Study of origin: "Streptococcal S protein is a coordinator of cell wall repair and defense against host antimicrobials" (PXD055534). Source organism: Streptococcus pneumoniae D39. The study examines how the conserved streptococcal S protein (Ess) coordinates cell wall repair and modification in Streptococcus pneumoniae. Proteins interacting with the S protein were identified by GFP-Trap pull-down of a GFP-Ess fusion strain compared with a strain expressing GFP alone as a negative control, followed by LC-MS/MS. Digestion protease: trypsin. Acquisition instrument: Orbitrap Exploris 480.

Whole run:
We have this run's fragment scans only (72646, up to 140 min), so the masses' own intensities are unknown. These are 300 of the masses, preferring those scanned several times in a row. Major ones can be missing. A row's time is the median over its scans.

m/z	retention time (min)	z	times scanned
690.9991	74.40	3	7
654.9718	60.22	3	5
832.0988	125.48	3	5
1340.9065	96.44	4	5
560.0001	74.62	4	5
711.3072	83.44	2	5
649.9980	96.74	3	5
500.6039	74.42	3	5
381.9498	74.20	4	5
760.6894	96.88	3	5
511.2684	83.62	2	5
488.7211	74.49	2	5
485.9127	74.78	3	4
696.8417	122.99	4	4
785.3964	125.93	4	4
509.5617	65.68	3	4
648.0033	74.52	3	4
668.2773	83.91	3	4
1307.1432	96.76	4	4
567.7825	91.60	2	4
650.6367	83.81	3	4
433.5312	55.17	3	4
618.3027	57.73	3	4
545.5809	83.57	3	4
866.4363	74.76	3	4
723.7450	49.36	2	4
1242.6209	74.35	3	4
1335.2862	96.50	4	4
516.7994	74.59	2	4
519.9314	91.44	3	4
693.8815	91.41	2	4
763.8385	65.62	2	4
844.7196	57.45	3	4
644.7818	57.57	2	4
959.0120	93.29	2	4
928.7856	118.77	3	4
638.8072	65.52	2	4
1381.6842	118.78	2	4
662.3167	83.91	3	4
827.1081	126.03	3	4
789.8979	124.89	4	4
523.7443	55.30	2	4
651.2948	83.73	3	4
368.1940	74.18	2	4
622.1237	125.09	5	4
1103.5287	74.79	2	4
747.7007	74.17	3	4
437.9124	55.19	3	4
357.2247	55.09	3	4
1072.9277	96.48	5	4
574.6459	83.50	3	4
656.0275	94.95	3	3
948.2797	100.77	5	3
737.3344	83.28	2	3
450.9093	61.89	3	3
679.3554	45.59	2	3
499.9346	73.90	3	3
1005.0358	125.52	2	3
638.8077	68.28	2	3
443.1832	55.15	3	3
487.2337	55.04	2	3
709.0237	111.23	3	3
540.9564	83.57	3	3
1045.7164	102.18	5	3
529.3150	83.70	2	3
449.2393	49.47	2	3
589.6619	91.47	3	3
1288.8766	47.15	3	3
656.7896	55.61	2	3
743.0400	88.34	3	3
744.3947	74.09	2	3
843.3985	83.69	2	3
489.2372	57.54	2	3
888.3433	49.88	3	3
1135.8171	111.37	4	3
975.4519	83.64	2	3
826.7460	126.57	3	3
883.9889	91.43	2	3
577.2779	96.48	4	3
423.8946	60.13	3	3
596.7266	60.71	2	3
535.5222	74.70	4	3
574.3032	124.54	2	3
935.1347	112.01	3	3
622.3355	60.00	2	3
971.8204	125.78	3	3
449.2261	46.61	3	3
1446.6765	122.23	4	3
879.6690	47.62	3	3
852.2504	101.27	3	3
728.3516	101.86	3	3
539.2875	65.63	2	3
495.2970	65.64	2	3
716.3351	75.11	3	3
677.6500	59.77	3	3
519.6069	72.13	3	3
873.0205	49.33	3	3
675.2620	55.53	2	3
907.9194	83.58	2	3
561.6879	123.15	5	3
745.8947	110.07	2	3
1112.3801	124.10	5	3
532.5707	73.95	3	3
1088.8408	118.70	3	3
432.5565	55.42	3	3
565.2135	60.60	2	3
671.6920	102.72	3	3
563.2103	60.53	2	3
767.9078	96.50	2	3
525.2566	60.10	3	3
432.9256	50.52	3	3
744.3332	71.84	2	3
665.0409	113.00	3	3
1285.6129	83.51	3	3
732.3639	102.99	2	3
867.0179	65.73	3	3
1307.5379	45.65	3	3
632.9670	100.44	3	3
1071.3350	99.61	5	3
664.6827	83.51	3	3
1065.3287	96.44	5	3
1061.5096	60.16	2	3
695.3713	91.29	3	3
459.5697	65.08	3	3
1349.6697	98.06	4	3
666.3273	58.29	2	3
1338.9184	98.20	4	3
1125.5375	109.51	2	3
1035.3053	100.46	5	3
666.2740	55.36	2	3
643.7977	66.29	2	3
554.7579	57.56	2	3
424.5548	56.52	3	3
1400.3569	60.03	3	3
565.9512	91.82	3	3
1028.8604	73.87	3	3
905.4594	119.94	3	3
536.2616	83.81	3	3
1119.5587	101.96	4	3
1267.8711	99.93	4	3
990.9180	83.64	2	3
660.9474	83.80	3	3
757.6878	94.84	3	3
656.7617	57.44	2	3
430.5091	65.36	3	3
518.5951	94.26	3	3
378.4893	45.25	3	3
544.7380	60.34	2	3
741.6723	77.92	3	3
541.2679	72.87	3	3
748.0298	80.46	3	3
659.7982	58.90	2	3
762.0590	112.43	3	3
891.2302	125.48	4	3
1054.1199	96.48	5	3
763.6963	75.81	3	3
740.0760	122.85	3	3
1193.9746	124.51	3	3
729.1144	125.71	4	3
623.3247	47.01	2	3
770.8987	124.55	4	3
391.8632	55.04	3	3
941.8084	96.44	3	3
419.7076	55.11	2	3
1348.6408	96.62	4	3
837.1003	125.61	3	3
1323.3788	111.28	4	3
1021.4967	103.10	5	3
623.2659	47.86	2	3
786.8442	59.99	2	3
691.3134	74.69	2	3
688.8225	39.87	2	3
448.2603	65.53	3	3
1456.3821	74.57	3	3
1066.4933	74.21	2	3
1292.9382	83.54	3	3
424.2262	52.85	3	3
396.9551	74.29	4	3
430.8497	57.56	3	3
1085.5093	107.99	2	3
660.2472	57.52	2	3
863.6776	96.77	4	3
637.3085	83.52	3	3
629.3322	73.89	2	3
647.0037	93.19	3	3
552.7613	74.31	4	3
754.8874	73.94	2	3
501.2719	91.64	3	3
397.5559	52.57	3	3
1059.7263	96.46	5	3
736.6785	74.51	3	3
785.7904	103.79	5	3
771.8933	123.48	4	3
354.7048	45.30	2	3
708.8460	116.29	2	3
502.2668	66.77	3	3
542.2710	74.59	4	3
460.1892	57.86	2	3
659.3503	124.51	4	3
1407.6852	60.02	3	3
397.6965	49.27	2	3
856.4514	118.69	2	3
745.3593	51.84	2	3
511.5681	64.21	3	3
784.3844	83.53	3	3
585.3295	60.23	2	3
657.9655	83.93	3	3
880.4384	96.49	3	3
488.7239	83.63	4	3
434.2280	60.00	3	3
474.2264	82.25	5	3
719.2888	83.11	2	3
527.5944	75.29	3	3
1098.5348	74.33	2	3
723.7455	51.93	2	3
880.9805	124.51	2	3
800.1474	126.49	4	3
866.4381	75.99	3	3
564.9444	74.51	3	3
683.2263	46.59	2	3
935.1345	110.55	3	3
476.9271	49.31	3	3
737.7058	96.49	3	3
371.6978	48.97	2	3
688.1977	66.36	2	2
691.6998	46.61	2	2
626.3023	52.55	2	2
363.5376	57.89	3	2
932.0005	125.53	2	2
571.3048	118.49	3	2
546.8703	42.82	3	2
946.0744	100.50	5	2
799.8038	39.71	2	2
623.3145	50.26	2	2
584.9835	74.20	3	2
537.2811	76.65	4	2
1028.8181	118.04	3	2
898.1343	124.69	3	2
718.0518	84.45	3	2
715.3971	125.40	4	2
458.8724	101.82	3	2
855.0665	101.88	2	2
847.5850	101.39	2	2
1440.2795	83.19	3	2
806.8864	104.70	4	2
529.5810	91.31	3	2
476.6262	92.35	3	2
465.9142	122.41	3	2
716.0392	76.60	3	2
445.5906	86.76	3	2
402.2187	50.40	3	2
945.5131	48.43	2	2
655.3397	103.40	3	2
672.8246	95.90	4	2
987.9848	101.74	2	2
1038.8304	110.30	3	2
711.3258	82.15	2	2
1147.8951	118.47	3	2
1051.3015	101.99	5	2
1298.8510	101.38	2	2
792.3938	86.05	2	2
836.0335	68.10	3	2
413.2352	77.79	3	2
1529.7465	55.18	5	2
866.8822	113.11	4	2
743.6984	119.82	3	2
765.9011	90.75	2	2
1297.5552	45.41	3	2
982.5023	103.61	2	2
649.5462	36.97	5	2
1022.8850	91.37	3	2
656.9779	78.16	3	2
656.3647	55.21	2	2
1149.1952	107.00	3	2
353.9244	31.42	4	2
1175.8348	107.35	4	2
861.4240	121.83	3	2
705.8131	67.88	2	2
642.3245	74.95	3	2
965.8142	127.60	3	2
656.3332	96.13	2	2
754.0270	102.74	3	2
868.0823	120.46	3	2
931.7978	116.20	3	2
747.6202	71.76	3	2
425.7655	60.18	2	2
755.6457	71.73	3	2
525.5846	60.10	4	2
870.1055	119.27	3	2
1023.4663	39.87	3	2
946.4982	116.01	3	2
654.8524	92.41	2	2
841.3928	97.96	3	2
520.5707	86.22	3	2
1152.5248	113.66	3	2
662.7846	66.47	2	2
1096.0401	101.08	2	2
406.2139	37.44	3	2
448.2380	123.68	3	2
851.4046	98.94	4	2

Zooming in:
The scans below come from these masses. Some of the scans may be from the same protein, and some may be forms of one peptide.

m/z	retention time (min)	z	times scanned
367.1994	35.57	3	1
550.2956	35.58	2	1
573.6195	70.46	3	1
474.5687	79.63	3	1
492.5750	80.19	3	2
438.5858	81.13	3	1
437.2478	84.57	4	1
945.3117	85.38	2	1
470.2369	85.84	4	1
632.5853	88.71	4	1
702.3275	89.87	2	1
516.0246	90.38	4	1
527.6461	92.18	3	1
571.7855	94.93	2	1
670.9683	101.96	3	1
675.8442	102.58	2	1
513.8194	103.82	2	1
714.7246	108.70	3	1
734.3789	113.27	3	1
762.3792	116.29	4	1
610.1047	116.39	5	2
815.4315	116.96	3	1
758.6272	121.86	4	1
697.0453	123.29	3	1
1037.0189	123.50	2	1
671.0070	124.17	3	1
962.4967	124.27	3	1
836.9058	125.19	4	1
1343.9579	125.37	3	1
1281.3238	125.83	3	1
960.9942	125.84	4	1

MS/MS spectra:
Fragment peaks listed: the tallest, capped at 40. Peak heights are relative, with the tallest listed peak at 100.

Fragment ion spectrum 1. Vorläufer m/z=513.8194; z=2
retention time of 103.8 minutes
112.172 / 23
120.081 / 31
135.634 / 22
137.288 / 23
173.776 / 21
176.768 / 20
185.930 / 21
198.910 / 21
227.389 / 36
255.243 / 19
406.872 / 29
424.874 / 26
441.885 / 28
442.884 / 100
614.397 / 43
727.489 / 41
Candidates:
1) ADILVVAIGR	0.60
Peak annotations: y6+ (614.397), y7+ (727.489)

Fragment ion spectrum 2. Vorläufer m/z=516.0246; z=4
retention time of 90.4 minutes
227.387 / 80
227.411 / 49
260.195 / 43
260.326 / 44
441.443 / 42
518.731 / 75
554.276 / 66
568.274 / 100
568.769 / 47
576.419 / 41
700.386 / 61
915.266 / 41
Candidates:
1) DLYQQHHNVILPDEVLK	0.90
Peak annotations: y2+ (260.195), b8++ (518.731), b9++ (568.274), y6+ (700.386)

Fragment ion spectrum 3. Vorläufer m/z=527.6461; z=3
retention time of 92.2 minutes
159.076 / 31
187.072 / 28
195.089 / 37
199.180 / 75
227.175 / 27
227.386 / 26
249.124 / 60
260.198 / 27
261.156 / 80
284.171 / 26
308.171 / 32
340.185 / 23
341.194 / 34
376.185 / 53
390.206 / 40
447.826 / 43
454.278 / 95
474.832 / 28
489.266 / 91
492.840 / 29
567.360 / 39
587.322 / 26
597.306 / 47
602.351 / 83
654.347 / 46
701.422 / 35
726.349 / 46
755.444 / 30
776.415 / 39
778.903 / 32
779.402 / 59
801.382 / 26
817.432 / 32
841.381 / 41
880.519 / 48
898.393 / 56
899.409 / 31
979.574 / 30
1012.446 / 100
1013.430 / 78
Candidates:
1) LIKPLEGEVLLDNK	0.90
Peak annotations: a2+ (199.180), b2+ (227.175), y2+ (261.156), int(PLE) (340.185), y3+ (376.185), y4+ (489.266), y5+ (602.351), y6+ (701.422), b8+ (880.519), b9+ (979.574)

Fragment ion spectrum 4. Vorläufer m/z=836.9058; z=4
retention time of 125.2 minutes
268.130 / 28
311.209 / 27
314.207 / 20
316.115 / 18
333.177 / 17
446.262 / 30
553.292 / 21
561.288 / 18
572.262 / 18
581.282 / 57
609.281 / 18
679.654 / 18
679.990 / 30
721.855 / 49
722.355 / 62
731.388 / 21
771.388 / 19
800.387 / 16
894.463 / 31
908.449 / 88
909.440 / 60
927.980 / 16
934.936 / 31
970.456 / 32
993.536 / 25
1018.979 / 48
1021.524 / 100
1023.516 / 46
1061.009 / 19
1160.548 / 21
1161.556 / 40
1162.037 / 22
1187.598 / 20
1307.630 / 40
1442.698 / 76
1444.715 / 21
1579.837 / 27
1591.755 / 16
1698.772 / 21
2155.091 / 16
Candidates:
1) LWSGHPVM[Oxidation]VPSTPAGIMEMFHEYGIDLEGK	0.90
Peak annotations: y3+ (333.177), y4+ (446.262), a5+ (553.292), y5+ (561.288), y10-NH3++ (572.262), b5+ (581.282), y18+++ (679.654), y18+++ isotope (679.990), y7+ (731.388), y8+ (894.463), y16++ (934.936), y17++ (970.456), y18++ (1018.979), b9+ (1023.516), y10+ (1160.548), b21++ (1161.556), y11+ (1307.630), y26-NH3++ (1442.698), y14+ (1698.772)

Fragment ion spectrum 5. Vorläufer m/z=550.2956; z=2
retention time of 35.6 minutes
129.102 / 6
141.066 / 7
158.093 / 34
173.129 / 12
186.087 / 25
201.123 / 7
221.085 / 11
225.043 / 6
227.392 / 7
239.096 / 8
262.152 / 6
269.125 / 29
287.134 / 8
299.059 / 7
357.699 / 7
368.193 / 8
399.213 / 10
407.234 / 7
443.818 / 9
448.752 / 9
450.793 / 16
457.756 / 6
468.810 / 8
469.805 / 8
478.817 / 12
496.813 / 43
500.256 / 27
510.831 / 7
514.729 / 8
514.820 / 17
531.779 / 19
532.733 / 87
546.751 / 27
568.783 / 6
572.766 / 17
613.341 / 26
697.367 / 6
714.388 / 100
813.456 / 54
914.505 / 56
Candidates:
1) NATVTLTHSR	0.99
Peak annotations: a2+ (158.093), int(TV-CO) (173.129), b2+ (186.087), int(TV) (201.123), y2+ (262.152), b3-H2O+ (269.125), b3+ (287.134), y6++ (357.699), b4-H2O+ (368.193), y3+ (399.213), y7++ (407.234), y8-H2O++ (448.752), y8++ (457.756), y4+ (500.256), y5+ (613.341), y6-NH3+ (697.367), y6+ (714.388), y7+ (813.456), y8+ (914.505)

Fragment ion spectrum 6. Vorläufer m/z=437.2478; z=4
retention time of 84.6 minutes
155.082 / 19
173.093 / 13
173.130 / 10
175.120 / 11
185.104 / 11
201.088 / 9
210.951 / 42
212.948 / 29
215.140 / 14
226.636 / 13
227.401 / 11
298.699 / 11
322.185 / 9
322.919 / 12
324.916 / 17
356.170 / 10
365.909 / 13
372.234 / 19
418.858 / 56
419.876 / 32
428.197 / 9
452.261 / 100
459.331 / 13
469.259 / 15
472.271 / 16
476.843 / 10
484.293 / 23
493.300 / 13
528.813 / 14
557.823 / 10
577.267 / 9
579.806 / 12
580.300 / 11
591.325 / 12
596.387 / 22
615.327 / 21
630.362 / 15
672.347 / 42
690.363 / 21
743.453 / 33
Candidates:
1) EALRYGAEIFHALKK	0.90
Peak annotations: a2+ (173.093), b2+ (201.088), b4-H2O++ (226.636), y5++ (298.699), y6++ (372.234), b4-H2O+ (452.261), y4+ (459.331), int(IFHA) (469.259), y8-H2O++ (484.293), y8++ (493.300), y9++ (528.813), y5+ (596.387), b5-H2O+ (615.327), b6-H2O+ (672.347), b6+ (690.363), y6+ (743.453)

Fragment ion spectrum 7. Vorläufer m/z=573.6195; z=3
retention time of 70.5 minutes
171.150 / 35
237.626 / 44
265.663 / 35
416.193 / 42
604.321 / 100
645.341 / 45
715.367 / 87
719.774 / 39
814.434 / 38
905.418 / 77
Candidates:
1) SRGLETAVGDEGGFAPR	0.60
Peak annotations: y8-NH3++ (416.193), y6+ (604.321), b7+ (715.367), b8+ (814.434), y9+ (905.418)

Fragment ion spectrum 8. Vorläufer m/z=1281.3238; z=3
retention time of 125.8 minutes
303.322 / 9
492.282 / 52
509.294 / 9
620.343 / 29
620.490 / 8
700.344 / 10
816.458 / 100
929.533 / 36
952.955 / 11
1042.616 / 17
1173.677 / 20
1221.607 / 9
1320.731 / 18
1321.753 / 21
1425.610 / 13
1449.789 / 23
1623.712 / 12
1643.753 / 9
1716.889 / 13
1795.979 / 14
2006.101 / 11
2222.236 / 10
Candidates:
1) VLPTPMMNIINGGSHSDAPIAFQEFMILPVGAPTFK isolated at M+1	0.80
2) VLPTPMMNIIN[Deamidated]GGSHSDAPIAFQEFMILPVGAPTFK	0.05
Peak annotations, taking the likeliest candidate: y4+ (492.282), y6+ (620.343), y8+ (816.458), y9+ (929.533), y10+ (1042.616), y11+ (1173.677), y12+ (1320.731), y13+ (1449.789), y16+ (1795.979), y18+ (2006.101)

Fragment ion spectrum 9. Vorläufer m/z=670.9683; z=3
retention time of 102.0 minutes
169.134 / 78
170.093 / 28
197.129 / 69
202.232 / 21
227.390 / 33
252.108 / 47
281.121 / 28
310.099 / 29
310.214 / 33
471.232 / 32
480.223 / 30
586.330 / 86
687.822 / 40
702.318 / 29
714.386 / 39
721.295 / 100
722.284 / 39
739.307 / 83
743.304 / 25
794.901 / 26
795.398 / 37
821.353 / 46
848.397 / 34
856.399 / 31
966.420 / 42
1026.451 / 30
Candidates: none found

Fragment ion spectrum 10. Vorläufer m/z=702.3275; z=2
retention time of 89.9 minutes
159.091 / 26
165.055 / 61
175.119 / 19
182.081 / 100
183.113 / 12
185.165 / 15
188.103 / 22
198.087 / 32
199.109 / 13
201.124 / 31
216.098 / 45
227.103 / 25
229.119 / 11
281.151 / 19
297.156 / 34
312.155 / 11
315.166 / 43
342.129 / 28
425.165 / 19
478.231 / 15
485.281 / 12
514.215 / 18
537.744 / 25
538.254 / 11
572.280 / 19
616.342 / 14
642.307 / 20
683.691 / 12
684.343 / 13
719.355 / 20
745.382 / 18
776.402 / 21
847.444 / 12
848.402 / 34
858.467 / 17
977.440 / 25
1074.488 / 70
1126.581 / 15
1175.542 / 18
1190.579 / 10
Candidates:
1) EVTPEEFAYYR	0.99
Peak annotations: y1+ (175.119), a2+ (201.124), b2+ (229.119), b3-H2O+ (312.155), y8++ (537.744), b5-H2O+ (538.254), y4+ (572.280), y5+ (719.355), y6+ (848.402), y7+ (977.440), y8+ (1074.488), y9+ (1175.542)

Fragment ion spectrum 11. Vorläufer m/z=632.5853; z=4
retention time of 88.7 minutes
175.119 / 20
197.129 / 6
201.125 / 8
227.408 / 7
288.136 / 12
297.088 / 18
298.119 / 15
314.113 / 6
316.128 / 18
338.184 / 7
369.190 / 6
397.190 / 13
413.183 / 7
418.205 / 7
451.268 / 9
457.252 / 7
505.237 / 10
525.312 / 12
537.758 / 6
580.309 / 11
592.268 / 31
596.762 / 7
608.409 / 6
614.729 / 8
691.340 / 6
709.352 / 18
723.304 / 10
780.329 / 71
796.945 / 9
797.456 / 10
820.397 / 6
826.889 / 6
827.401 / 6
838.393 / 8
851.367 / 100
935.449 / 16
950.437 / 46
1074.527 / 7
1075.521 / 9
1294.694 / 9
Candidates:
1) LGKPVLATGNVHYIEPEEEIYR	0.90
Peak annotations: y1+ (175.119), y2+ (338.184), y3+ (451.268), y4+ (580.309), b6+ (608.409), y5-H2O+ (691.340), y5+ (709.352), b15++ (796.945), y6+ (838.393), y7+ (935.449)

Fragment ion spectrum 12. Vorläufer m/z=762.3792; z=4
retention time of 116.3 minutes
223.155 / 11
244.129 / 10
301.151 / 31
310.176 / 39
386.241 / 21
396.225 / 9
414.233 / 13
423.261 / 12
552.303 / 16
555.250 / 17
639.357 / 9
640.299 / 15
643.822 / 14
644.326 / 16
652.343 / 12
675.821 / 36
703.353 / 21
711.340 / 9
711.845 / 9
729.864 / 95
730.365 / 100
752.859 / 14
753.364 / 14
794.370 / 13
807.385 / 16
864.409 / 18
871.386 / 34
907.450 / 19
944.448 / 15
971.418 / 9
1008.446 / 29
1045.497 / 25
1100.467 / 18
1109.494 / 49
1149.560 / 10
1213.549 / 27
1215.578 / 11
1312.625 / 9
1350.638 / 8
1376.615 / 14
Candidates:
1) HIDEEAVLLAIDPEKDVDGFHPLNM[Oxidation]GR	0.60
Peak annotations: a2+ (223.155), y6-CH4SO+ (639.357), y6+ (703.353), b7+ (794.370), y14-NH3++ (807.385), y15++ (864.409), b8+ (907.450)

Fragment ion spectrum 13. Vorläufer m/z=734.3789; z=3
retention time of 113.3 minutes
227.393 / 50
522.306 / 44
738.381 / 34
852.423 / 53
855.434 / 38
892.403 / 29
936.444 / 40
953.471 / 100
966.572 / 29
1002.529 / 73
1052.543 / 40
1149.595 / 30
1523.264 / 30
Candidates:
1) KVQLVGDDFFVTNTDYLAR	0.90
Peak annotations: y4+ (522.306), y6+ (738.381), y7+ (852.423), y8-NH3+ (936.444), y8+ (953.471), b9+ (1002.529), y9+ (1052.543), b10+ (1149.595)

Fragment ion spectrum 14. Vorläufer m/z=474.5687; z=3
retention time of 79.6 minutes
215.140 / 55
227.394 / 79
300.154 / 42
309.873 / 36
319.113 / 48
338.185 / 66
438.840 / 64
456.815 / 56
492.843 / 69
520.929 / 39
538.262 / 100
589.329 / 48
Candidates:
1) IEDQLGEVAEYR	0.55
Peak annotations: a2+ (215.140), int(LGE) (300.154), y2+ (338.185), y4+ (538.262)

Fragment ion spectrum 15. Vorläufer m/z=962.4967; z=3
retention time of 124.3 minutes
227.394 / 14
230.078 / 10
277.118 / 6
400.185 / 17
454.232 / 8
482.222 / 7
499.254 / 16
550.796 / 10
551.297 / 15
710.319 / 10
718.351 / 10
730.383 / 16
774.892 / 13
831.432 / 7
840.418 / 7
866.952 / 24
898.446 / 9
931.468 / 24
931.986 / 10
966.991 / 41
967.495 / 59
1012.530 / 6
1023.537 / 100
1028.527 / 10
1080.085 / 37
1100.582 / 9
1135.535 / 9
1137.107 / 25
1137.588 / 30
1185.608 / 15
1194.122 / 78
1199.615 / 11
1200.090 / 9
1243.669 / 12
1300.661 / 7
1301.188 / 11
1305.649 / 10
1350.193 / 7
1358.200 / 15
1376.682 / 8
Candidates:
1) AVDNVNNIIAEAIIGYDVRDQQAIDR	0.99
Peak annotations: int(DN) (230.078), b4+ (400.185), b5-NH3+ (482.222), b5+ (499.254), y9++ (550.796), b7-NH3+ (710.319), y12++ (718.351), y6+ (730.383), y13++ (774.892), y14++ (831.432), b8+ (840.418), y15++ (866.952), y16++ (931.468), y17++ (966.991), y17++ isotope (967.495), b19-NH3++ (1012.530), y18++ (1023.537), y19++ (1080.085), y9+ (1100.582), y20++ (1137.107), y21-NH3++ (1185.608), y21++ (1194.122), y22++ (1243.669), y23++ (1300.661), y24++ (1358.200)

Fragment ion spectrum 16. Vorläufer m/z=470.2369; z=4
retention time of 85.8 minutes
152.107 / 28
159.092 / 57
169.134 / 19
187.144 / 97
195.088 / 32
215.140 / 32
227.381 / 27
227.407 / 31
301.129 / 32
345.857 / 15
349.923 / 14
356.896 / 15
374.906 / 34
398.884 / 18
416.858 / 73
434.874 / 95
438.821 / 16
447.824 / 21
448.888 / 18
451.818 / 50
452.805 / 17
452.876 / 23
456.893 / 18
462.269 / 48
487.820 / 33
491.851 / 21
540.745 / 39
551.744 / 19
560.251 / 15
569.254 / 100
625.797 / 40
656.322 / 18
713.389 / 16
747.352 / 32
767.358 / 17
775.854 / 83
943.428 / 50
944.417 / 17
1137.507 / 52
Candidates:
1) LTLGGWIGHDDNHSLSR	0.99
Peak annotations: immonium W (159.092), a2+ (187.144), int(GH) (195.088), b2+ (215.140), int(GGW) (301.129), y4+ (462.269), y9++ (540.745), y10-H2O++ (560.251), y10++ (569.254), y11++ (625.797), y13++ (747.352), y14-NH3++ (767.358), y14++ (775.854), y8+ (943.428), y10+ (1137.507)

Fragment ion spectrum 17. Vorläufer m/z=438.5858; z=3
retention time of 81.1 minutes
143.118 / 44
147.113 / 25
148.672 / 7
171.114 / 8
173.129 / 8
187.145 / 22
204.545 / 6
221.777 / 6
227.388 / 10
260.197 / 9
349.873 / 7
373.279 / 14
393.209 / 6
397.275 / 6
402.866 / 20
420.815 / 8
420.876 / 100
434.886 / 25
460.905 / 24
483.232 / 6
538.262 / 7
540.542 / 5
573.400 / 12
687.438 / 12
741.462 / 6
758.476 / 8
Candidates:
1) GIQEGAANSILIK	0.99
Peak annotations: a2+ (143.118), y1+ (147.113), b2+ (171.114), y3++ (187.145), y2+ (260.197), y3+ (373.279), b6-H2O+ (538.262), y5+ (573.400), y6+ (687.438), y7-NH3+ (741.462), y7+ (758.476)

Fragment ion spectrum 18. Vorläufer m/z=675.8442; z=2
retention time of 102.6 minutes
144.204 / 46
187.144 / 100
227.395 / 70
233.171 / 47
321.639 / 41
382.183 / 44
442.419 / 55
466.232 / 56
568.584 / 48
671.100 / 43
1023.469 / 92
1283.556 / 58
Candidates:
1) ITIDDDVIFDGK	0.55
Peak annotations: a2+ (187.144), y4+ (466.232), y9+ (1023.469)

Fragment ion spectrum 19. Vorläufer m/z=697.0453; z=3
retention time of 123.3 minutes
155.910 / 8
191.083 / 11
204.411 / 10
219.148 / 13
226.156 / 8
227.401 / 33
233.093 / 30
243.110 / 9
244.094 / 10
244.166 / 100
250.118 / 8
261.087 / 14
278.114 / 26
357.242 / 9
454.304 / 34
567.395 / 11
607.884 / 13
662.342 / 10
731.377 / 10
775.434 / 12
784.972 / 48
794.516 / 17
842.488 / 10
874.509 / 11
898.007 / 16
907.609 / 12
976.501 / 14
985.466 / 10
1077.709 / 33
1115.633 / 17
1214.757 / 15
Candidates:
1) YNQDPAWHGILVQLPLPK	0.99
Peak annotations: y2-H2O+ (226.156), int(NQ) (243.110), int(QD) (244.094), y2+ (244.166), a2+ (250.118), b2-NH3+ (261.087), b2+ (278.114), y4+ (454.304), y5+ (567.395), y11++ (607.884), int(PAWHGI) (662.342), y14++ (784.972), y7+ (794.516), y15++ (842.488), y16-NH3++ (898.007), y8+ (907.609), y10+ (1077.709), y11+ (1214.757)

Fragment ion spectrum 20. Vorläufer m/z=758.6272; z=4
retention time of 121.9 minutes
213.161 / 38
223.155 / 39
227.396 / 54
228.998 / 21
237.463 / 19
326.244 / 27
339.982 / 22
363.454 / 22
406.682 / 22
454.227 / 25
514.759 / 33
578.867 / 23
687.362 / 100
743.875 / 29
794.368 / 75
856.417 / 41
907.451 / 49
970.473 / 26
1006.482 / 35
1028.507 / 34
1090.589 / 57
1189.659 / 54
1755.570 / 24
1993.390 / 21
Candidates:
1) HIDEEAVLLAIDPEKDVDGFHPLNMGR isolated at M+1	0.60
Peak annotations: int(VL) (213.161), a2+ (223.155), int(VLL) (326.244), b8++ (454.227), y9++ (514.759), y6+ (687.362), b7+ (794.368), y15++ (856.417), b8+ (907.451), y17++ (970.473), y9+ (1028.507)

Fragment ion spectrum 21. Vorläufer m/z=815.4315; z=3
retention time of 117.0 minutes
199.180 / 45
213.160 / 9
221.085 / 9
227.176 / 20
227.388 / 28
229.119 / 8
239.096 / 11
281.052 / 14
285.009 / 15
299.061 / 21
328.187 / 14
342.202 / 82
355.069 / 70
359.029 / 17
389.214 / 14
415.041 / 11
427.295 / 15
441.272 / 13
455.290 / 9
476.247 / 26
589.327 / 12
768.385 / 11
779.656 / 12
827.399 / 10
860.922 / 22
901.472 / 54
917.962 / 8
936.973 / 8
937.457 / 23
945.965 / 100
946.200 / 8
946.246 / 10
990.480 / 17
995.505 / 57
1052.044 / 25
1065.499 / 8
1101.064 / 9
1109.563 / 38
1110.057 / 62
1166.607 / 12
Candidates:
1) LLDLVGLADRAENYPSQLSGGQK	0.90
Peak annotations: a2+ (199.180), int(LV) (213.160), b2+ (227.176), int(LD) (229.119), int(DLV) (328.187), b3+ (342.202), y4+ (389.214), int(LDLV) (441.272), b4+ (455.290), y5+ (476.247), y6+ (589.327), y16++ (860.922), y9+ (901.472), y18-H2O++ (936.973), y18-NH3++ (937.457), y18++ (945.965), y19++ (995.505), y20++ (1052.044), y21-NH3++ (1101.064), y21++ (1109.563), y21++ isotope (1110.057)

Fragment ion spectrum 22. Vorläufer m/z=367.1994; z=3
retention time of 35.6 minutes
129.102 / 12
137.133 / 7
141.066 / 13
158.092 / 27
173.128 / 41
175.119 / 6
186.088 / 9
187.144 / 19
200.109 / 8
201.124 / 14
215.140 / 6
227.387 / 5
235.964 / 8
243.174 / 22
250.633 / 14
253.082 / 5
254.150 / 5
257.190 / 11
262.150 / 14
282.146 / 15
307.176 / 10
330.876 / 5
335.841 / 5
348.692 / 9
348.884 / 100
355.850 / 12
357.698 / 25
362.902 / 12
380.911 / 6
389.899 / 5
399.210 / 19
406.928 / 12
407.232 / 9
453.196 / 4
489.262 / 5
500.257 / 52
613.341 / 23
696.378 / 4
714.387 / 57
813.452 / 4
The same neutral mass as scan 5, at another charge and at about the same time. Recurring here: that scan's y2+, y3+, y4+, y5+, y6+, y6++, y7+ and y7++.
Candidates:
1) NATVTLTHSR	0.99
Peak annotations: a2+ (158.092), int(TV-CO) (173.128), y1+ (175.119), b2+ (186.088), int(TL-CO) (187.144), y3++ (200.109), int(TV) (201.124), int(TL) (215.140), y4++ (250.633), y2+ (262.150), y5++ (307.176), y6-H2O++ (348.692), y6++ (357.698), y3+ (399.210), y7++ (407.232), y4+ (500.257), y5+ (613.341), y6-H2O+ (696.378), y6+ (714.387), y7+ (813.452)

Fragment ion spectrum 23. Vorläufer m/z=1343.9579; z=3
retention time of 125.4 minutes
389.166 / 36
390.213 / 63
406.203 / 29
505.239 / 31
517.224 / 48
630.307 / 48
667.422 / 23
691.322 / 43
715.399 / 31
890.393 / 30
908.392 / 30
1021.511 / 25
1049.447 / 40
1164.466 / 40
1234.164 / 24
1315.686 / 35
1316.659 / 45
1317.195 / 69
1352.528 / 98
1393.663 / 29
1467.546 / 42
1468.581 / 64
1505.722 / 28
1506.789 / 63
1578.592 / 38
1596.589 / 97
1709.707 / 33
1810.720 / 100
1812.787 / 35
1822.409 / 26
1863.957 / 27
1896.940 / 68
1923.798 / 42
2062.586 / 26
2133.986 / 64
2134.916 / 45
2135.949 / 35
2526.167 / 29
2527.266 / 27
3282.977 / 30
Candidates:
1) TSAEQIDYLEELVNKYPIITIEDGMDENDWDGWK	0.90
Peak annotations: b4+ (389.166), y3+ (390.213), y4+ (505.239), b5+ (517.224), b6+ (630.307), y5+ (691.322), b8-H2O+ (890.393), b8+ (908.392), y8+ (1049.447), y9+ (1164.466), y11+ (1352.528), y12+ (1467.546), y13-H2O+ (1578.592), y13+ (1596.589), y15+ (1810.720), b16+ (1896.940), y16+ (1923.798)

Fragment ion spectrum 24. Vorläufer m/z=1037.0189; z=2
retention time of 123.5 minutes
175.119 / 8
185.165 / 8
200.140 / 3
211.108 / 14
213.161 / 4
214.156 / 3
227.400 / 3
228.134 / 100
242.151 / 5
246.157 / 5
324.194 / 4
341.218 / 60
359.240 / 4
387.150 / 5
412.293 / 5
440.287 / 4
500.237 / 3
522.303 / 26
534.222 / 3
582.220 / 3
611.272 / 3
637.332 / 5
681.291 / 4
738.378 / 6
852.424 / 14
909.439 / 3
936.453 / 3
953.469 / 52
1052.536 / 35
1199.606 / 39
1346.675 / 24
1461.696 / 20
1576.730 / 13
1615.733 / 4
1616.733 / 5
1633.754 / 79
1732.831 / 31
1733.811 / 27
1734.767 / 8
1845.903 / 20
Against scan 13, this peptide measures about 128.09 Da lighter. Recurring here: scan 13's y4+, y6+, y7+, y8+ and y9+.
Candidates:
1) VQLVGDDFFVTNTDYLAR	0.99
Peak annotations: y1+ (175.119), int(LV-CO) (185.165), a2+ (200.140), b2-NH3+ (211.108), int(LV) (213.161), int(QL-CO) (214.156), b2+ (228.134), int(QL) (242.151), y2+ (246.157), b3-NH3+ (324.194), b3+ (341.218), y3+ (359.240), int(VGDD) (387.150), a4+ (412.293), b4+ (440.287), y4+ (522.303), y5+ (637.332), y6+ (738.378), y7+ (852.424), y8+ (953.469), y9+ (1052.536), y10+ (1199.606), y11+ (1346.675), y12+ (1461.696), y13+ (1576.730), y14-H2O+ (1615.733), y14-NH3+ (1616.733), y14+ (1633.754), y15+ (1732.831), y16+ (1845.903)

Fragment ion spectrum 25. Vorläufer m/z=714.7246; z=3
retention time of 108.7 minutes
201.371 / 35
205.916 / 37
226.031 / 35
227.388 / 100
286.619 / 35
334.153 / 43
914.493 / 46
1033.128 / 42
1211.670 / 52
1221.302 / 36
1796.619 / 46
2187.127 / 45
Candidates:
1) FWVLGAEKPSIPLQAQTEK	0.60
Peak annotations: b2+ (334.153), y8+ (914.493), y11+ (1211.670)

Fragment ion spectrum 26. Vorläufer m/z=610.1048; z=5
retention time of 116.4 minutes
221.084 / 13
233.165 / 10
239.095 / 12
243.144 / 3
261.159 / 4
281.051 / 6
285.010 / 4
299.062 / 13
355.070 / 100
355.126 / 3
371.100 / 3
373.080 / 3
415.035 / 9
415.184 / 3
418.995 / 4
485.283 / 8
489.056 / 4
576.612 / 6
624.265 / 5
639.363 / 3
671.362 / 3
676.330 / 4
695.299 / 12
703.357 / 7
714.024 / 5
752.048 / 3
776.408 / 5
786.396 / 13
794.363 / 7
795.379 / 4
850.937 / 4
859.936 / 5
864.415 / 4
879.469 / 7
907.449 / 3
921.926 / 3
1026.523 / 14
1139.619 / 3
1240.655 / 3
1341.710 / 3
Candidates:
1) HIDEEAVLLAIDPEKDVDGFHPLNM[Oxidation]GR	0.90
Peak annotations: y15+++ (576.612), b5+ (624.265), y6-CH4SO+ (639.363), y18+++ (676.330), b6+ (695.299), y6+ (703.357), y19+++ (714.024), b7+ (794.363), y15++ (864.415), b8+ (907.449), y16++ (921.926)

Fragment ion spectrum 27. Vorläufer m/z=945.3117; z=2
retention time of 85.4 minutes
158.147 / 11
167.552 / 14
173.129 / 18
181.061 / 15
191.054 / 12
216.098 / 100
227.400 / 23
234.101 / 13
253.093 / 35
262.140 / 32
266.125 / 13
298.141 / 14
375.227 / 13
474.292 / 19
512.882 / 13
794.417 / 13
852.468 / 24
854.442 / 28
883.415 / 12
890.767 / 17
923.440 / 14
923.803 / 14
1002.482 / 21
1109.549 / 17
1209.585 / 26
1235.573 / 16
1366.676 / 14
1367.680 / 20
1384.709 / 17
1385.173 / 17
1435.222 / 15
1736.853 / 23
Candidates: no confident match

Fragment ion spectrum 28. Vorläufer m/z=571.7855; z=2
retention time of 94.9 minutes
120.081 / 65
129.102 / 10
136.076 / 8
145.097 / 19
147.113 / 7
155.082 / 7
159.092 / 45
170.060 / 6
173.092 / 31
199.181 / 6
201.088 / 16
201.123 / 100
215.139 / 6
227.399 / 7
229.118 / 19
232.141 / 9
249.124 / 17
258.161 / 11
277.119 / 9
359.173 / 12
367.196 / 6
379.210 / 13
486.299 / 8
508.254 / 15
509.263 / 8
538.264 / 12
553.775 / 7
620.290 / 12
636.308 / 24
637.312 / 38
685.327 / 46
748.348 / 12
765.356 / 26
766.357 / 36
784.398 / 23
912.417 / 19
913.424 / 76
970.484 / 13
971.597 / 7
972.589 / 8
Candidates:
1) TAWVFGNYGK	0.99
Peak annotations: immonium F (120.081), y1-H2O+ (129.102), immonium Y (136.076), a2+ (145.097), y1+ (147.113), b2-H2O+ (155.082), immonium W (159.092), b2+ (173.092), b3+ (359.173), y3+ (367.196), y5+ (538.264), y6+ (685.327), y7+ (784.398), y8+ (970.484)
Likely co-fragmented peptide: DIFEQEFGR [z=2] - b2+ (229.118), y2+ (232.141), y3+ (379.210), y4+ (508.254), y5+ (636.308), y6+ (765.356), y7+ (912.417)

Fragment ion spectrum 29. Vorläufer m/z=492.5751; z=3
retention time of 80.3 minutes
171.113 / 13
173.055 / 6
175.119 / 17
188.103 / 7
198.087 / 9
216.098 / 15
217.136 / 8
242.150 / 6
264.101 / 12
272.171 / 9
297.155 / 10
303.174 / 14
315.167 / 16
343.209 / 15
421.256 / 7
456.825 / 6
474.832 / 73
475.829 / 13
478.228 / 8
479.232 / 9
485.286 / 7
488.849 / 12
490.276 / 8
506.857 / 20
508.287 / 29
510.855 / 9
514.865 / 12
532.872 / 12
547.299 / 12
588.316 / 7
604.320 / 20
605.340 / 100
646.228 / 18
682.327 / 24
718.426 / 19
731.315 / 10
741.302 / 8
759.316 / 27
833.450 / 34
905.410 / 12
Candidates:
1) GLETAVGDEGGFAPR	0.99
Peak annotations: b2+ (171.113), y1+ (175.119), y2+ (272.171), y3+ (343.209), y4+ (490.276), y5+ (547.299), y6+ (604.320), y9+ (905.410)

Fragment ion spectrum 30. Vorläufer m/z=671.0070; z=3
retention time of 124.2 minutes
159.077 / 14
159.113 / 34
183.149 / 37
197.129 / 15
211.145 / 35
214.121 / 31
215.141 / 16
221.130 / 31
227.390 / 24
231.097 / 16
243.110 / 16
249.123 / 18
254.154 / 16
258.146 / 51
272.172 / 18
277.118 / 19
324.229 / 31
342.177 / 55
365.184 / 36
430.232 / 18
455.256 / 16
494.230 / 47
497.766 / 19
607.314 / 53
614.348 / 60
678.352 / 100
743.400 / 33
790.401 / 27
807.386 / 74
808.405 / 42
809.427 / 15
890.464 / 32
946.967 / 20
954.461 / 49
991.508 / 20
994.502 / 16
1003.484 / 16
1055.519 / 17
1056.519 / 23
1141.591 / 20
Candidates:
1) VNQIGTLTETFEAIEM[Oxidation]AK	0.99
Peak annotations: b2+ (214.121), b3+ (342.177), y3+ (365.184), y4-CH4SO+ (430.232), b4+ (455.256), y4+ (494.230), y5+ (607.314), y6-CH4SO+ (614.348), y6+ (678.352), y7-CH4SO+ (743.400), y7+ (807.386), y8-CH4SO+ (890.464), y8+ (954.461), y9-CH4SO+ (991.508), y9+ (1055.519)

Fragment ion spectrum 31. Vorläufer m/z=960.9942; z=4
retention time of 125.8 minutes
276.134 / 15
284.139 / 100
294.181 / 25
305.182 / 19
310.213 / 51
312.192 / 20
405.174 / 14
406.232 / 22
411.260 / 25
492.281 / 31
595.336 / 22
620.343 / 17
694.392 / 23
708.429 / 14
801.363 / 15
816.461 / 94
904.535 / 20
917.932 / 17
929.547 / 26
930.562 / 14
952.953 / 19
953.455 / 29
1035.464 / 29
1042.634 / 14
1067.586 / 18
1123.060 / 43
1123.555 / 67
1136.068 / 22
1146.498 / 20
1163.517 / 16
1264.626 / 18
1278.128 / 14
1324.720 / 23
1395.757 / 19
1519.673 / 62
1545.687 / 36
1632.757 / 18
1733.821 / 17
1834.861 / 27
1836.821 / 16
Candidates:
1) VLPTPMMNIINGGSHSDAPIAFQEFMILPVGAPTFK	0.60
Peak annotations: y2+ (294.181), b3+ (310.213), int(LPT) (312.192), int(FQE) (405.174), b4+ (411.260), y4+ (492.281), y6+ (620.343), y8+ (816.461), y9+ (929.547), y10+ (1042.634), b22-H2O++ (1123.555)

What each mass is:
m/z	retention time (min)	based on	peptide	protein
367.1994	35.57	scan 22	NATVTLTHSR	folD
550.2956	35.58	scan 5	NATVTLTHSR	folD
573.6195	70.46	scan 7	SRGLETAVGDEGGFAPR (uncertain)	eno, if the peptide is right
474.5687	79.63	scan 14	IEDQLGEVAEYR (uncertain)	eno, if the peptide is right
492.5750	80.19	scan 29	GLETAVGDEGGFAPR	eno
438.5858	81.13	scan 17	GIQEGAANSILIK	eno
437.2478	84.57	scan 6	EALRYGAEIFHALKK	eno
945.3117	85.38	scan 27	no label	-
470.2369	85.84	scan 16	LTLGGWIGHDDNHSLSR	pbp1B
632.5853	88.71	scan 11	LGKPVLATGNVHYIEPEEEIYR	polC
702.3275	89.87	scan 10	EVTPEEFAYYR	clpL
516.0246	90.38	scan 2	DLYQQHHNVILPDEVLK	clpL
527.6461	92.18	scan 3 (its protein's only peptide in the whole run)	LIKPLEGEVLLDNK	Iron-compound ABC transporter, ATP-binding protein (A0A0H2ZLQ5) (rests on one peptide)
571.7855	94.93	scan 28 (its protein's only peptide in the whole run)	TAWVFGNYGK	cps2O (rests on one peptide)
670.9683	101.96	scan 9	no label	-
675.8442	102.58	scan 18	ITIDDDVIFDGK (uncertain)	metN, if the peptide is right
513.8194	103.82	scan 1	ADILVVAIGR (uncertain)	folD, if the peptide is right
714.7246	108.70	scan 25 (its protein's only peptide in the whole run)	FWVLGAEKPSIPLQAQTEK (uncertain)	pheA, if the peptide is right (rests on one peptide)
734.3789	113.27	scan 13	KVQLVGDDFFVTNTDYLAR	eno
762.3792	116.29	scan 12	HIDEEAVLLAIDPEKDVDGFHPLNM[Oxidation]GR (uncertain)	folD, if the peptide is right
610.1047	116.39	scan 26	HIDEEAVLLAIDPEKDVDGFHPLNM[Oxidation]GR	folD
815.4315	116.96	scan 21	LLDLVGLADRAENYPSQLSGGQK	metN
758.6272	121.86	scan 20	HIDEEAVLLAIDPEKDVDGFHPLNMGR isolated at M+1 (uncertain)	folD, if the peptide is right
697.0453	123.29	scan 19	YNQDPAWHGILVQLPLPK	folD
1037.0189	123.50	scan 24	VQLVGDDFFVTNTDYLAR	eno
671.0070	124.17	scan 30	VNQIGTLTETFEAIEM[Oxidation]AK	eno
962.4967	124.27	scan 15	AVDNVNNIIAEAIIGYDVRDQQAIDR	eno
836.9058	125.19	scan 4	LWSGHPVM[Oxidation]VPSTPAGIMEMFHEYGIDLEGK	a variant or close relative of folD
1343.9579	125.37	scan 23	TSAEQIDYLEELVNKYPIITIEDGMDENDWDGWK	eno
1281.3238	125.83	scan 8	VLPTPMMNIINGGSHSDAPIAFQEFMILPVGAPTFK isolated at M+1 (uncertain)	eno
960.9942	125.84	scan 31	VLPTPMMNIINGGSHSDAPIAFQEFMILPVGAPTFK (uncertain)	eno, if the peptide is right

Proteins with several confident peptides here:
- Scans 2 and 10: 2 peptides of ATP-dependent Clp protease, ATP-binding subunit (clpL, A0A0H2ZMB9). These scans cover residues 38-48 and 272-288 of its 701 residues.
- Scans 4, 5, 19, 22 and 26: 4 peptides of Bifunctional protein FolD (folD, Q04L84) or of its close relatives. Scans 1, 12 and 20 may belong here too.
- Scans 6, 8, 13, 15, 17, 23, 24, 29 and 30: 9 peptides of Enolase (eno, Q04KG2). These scans cover residues 67-92, 141-191, 197-211, 270-303 and 312-361 of its 434 residues. Scans 7, 14 and 31 may belong here too.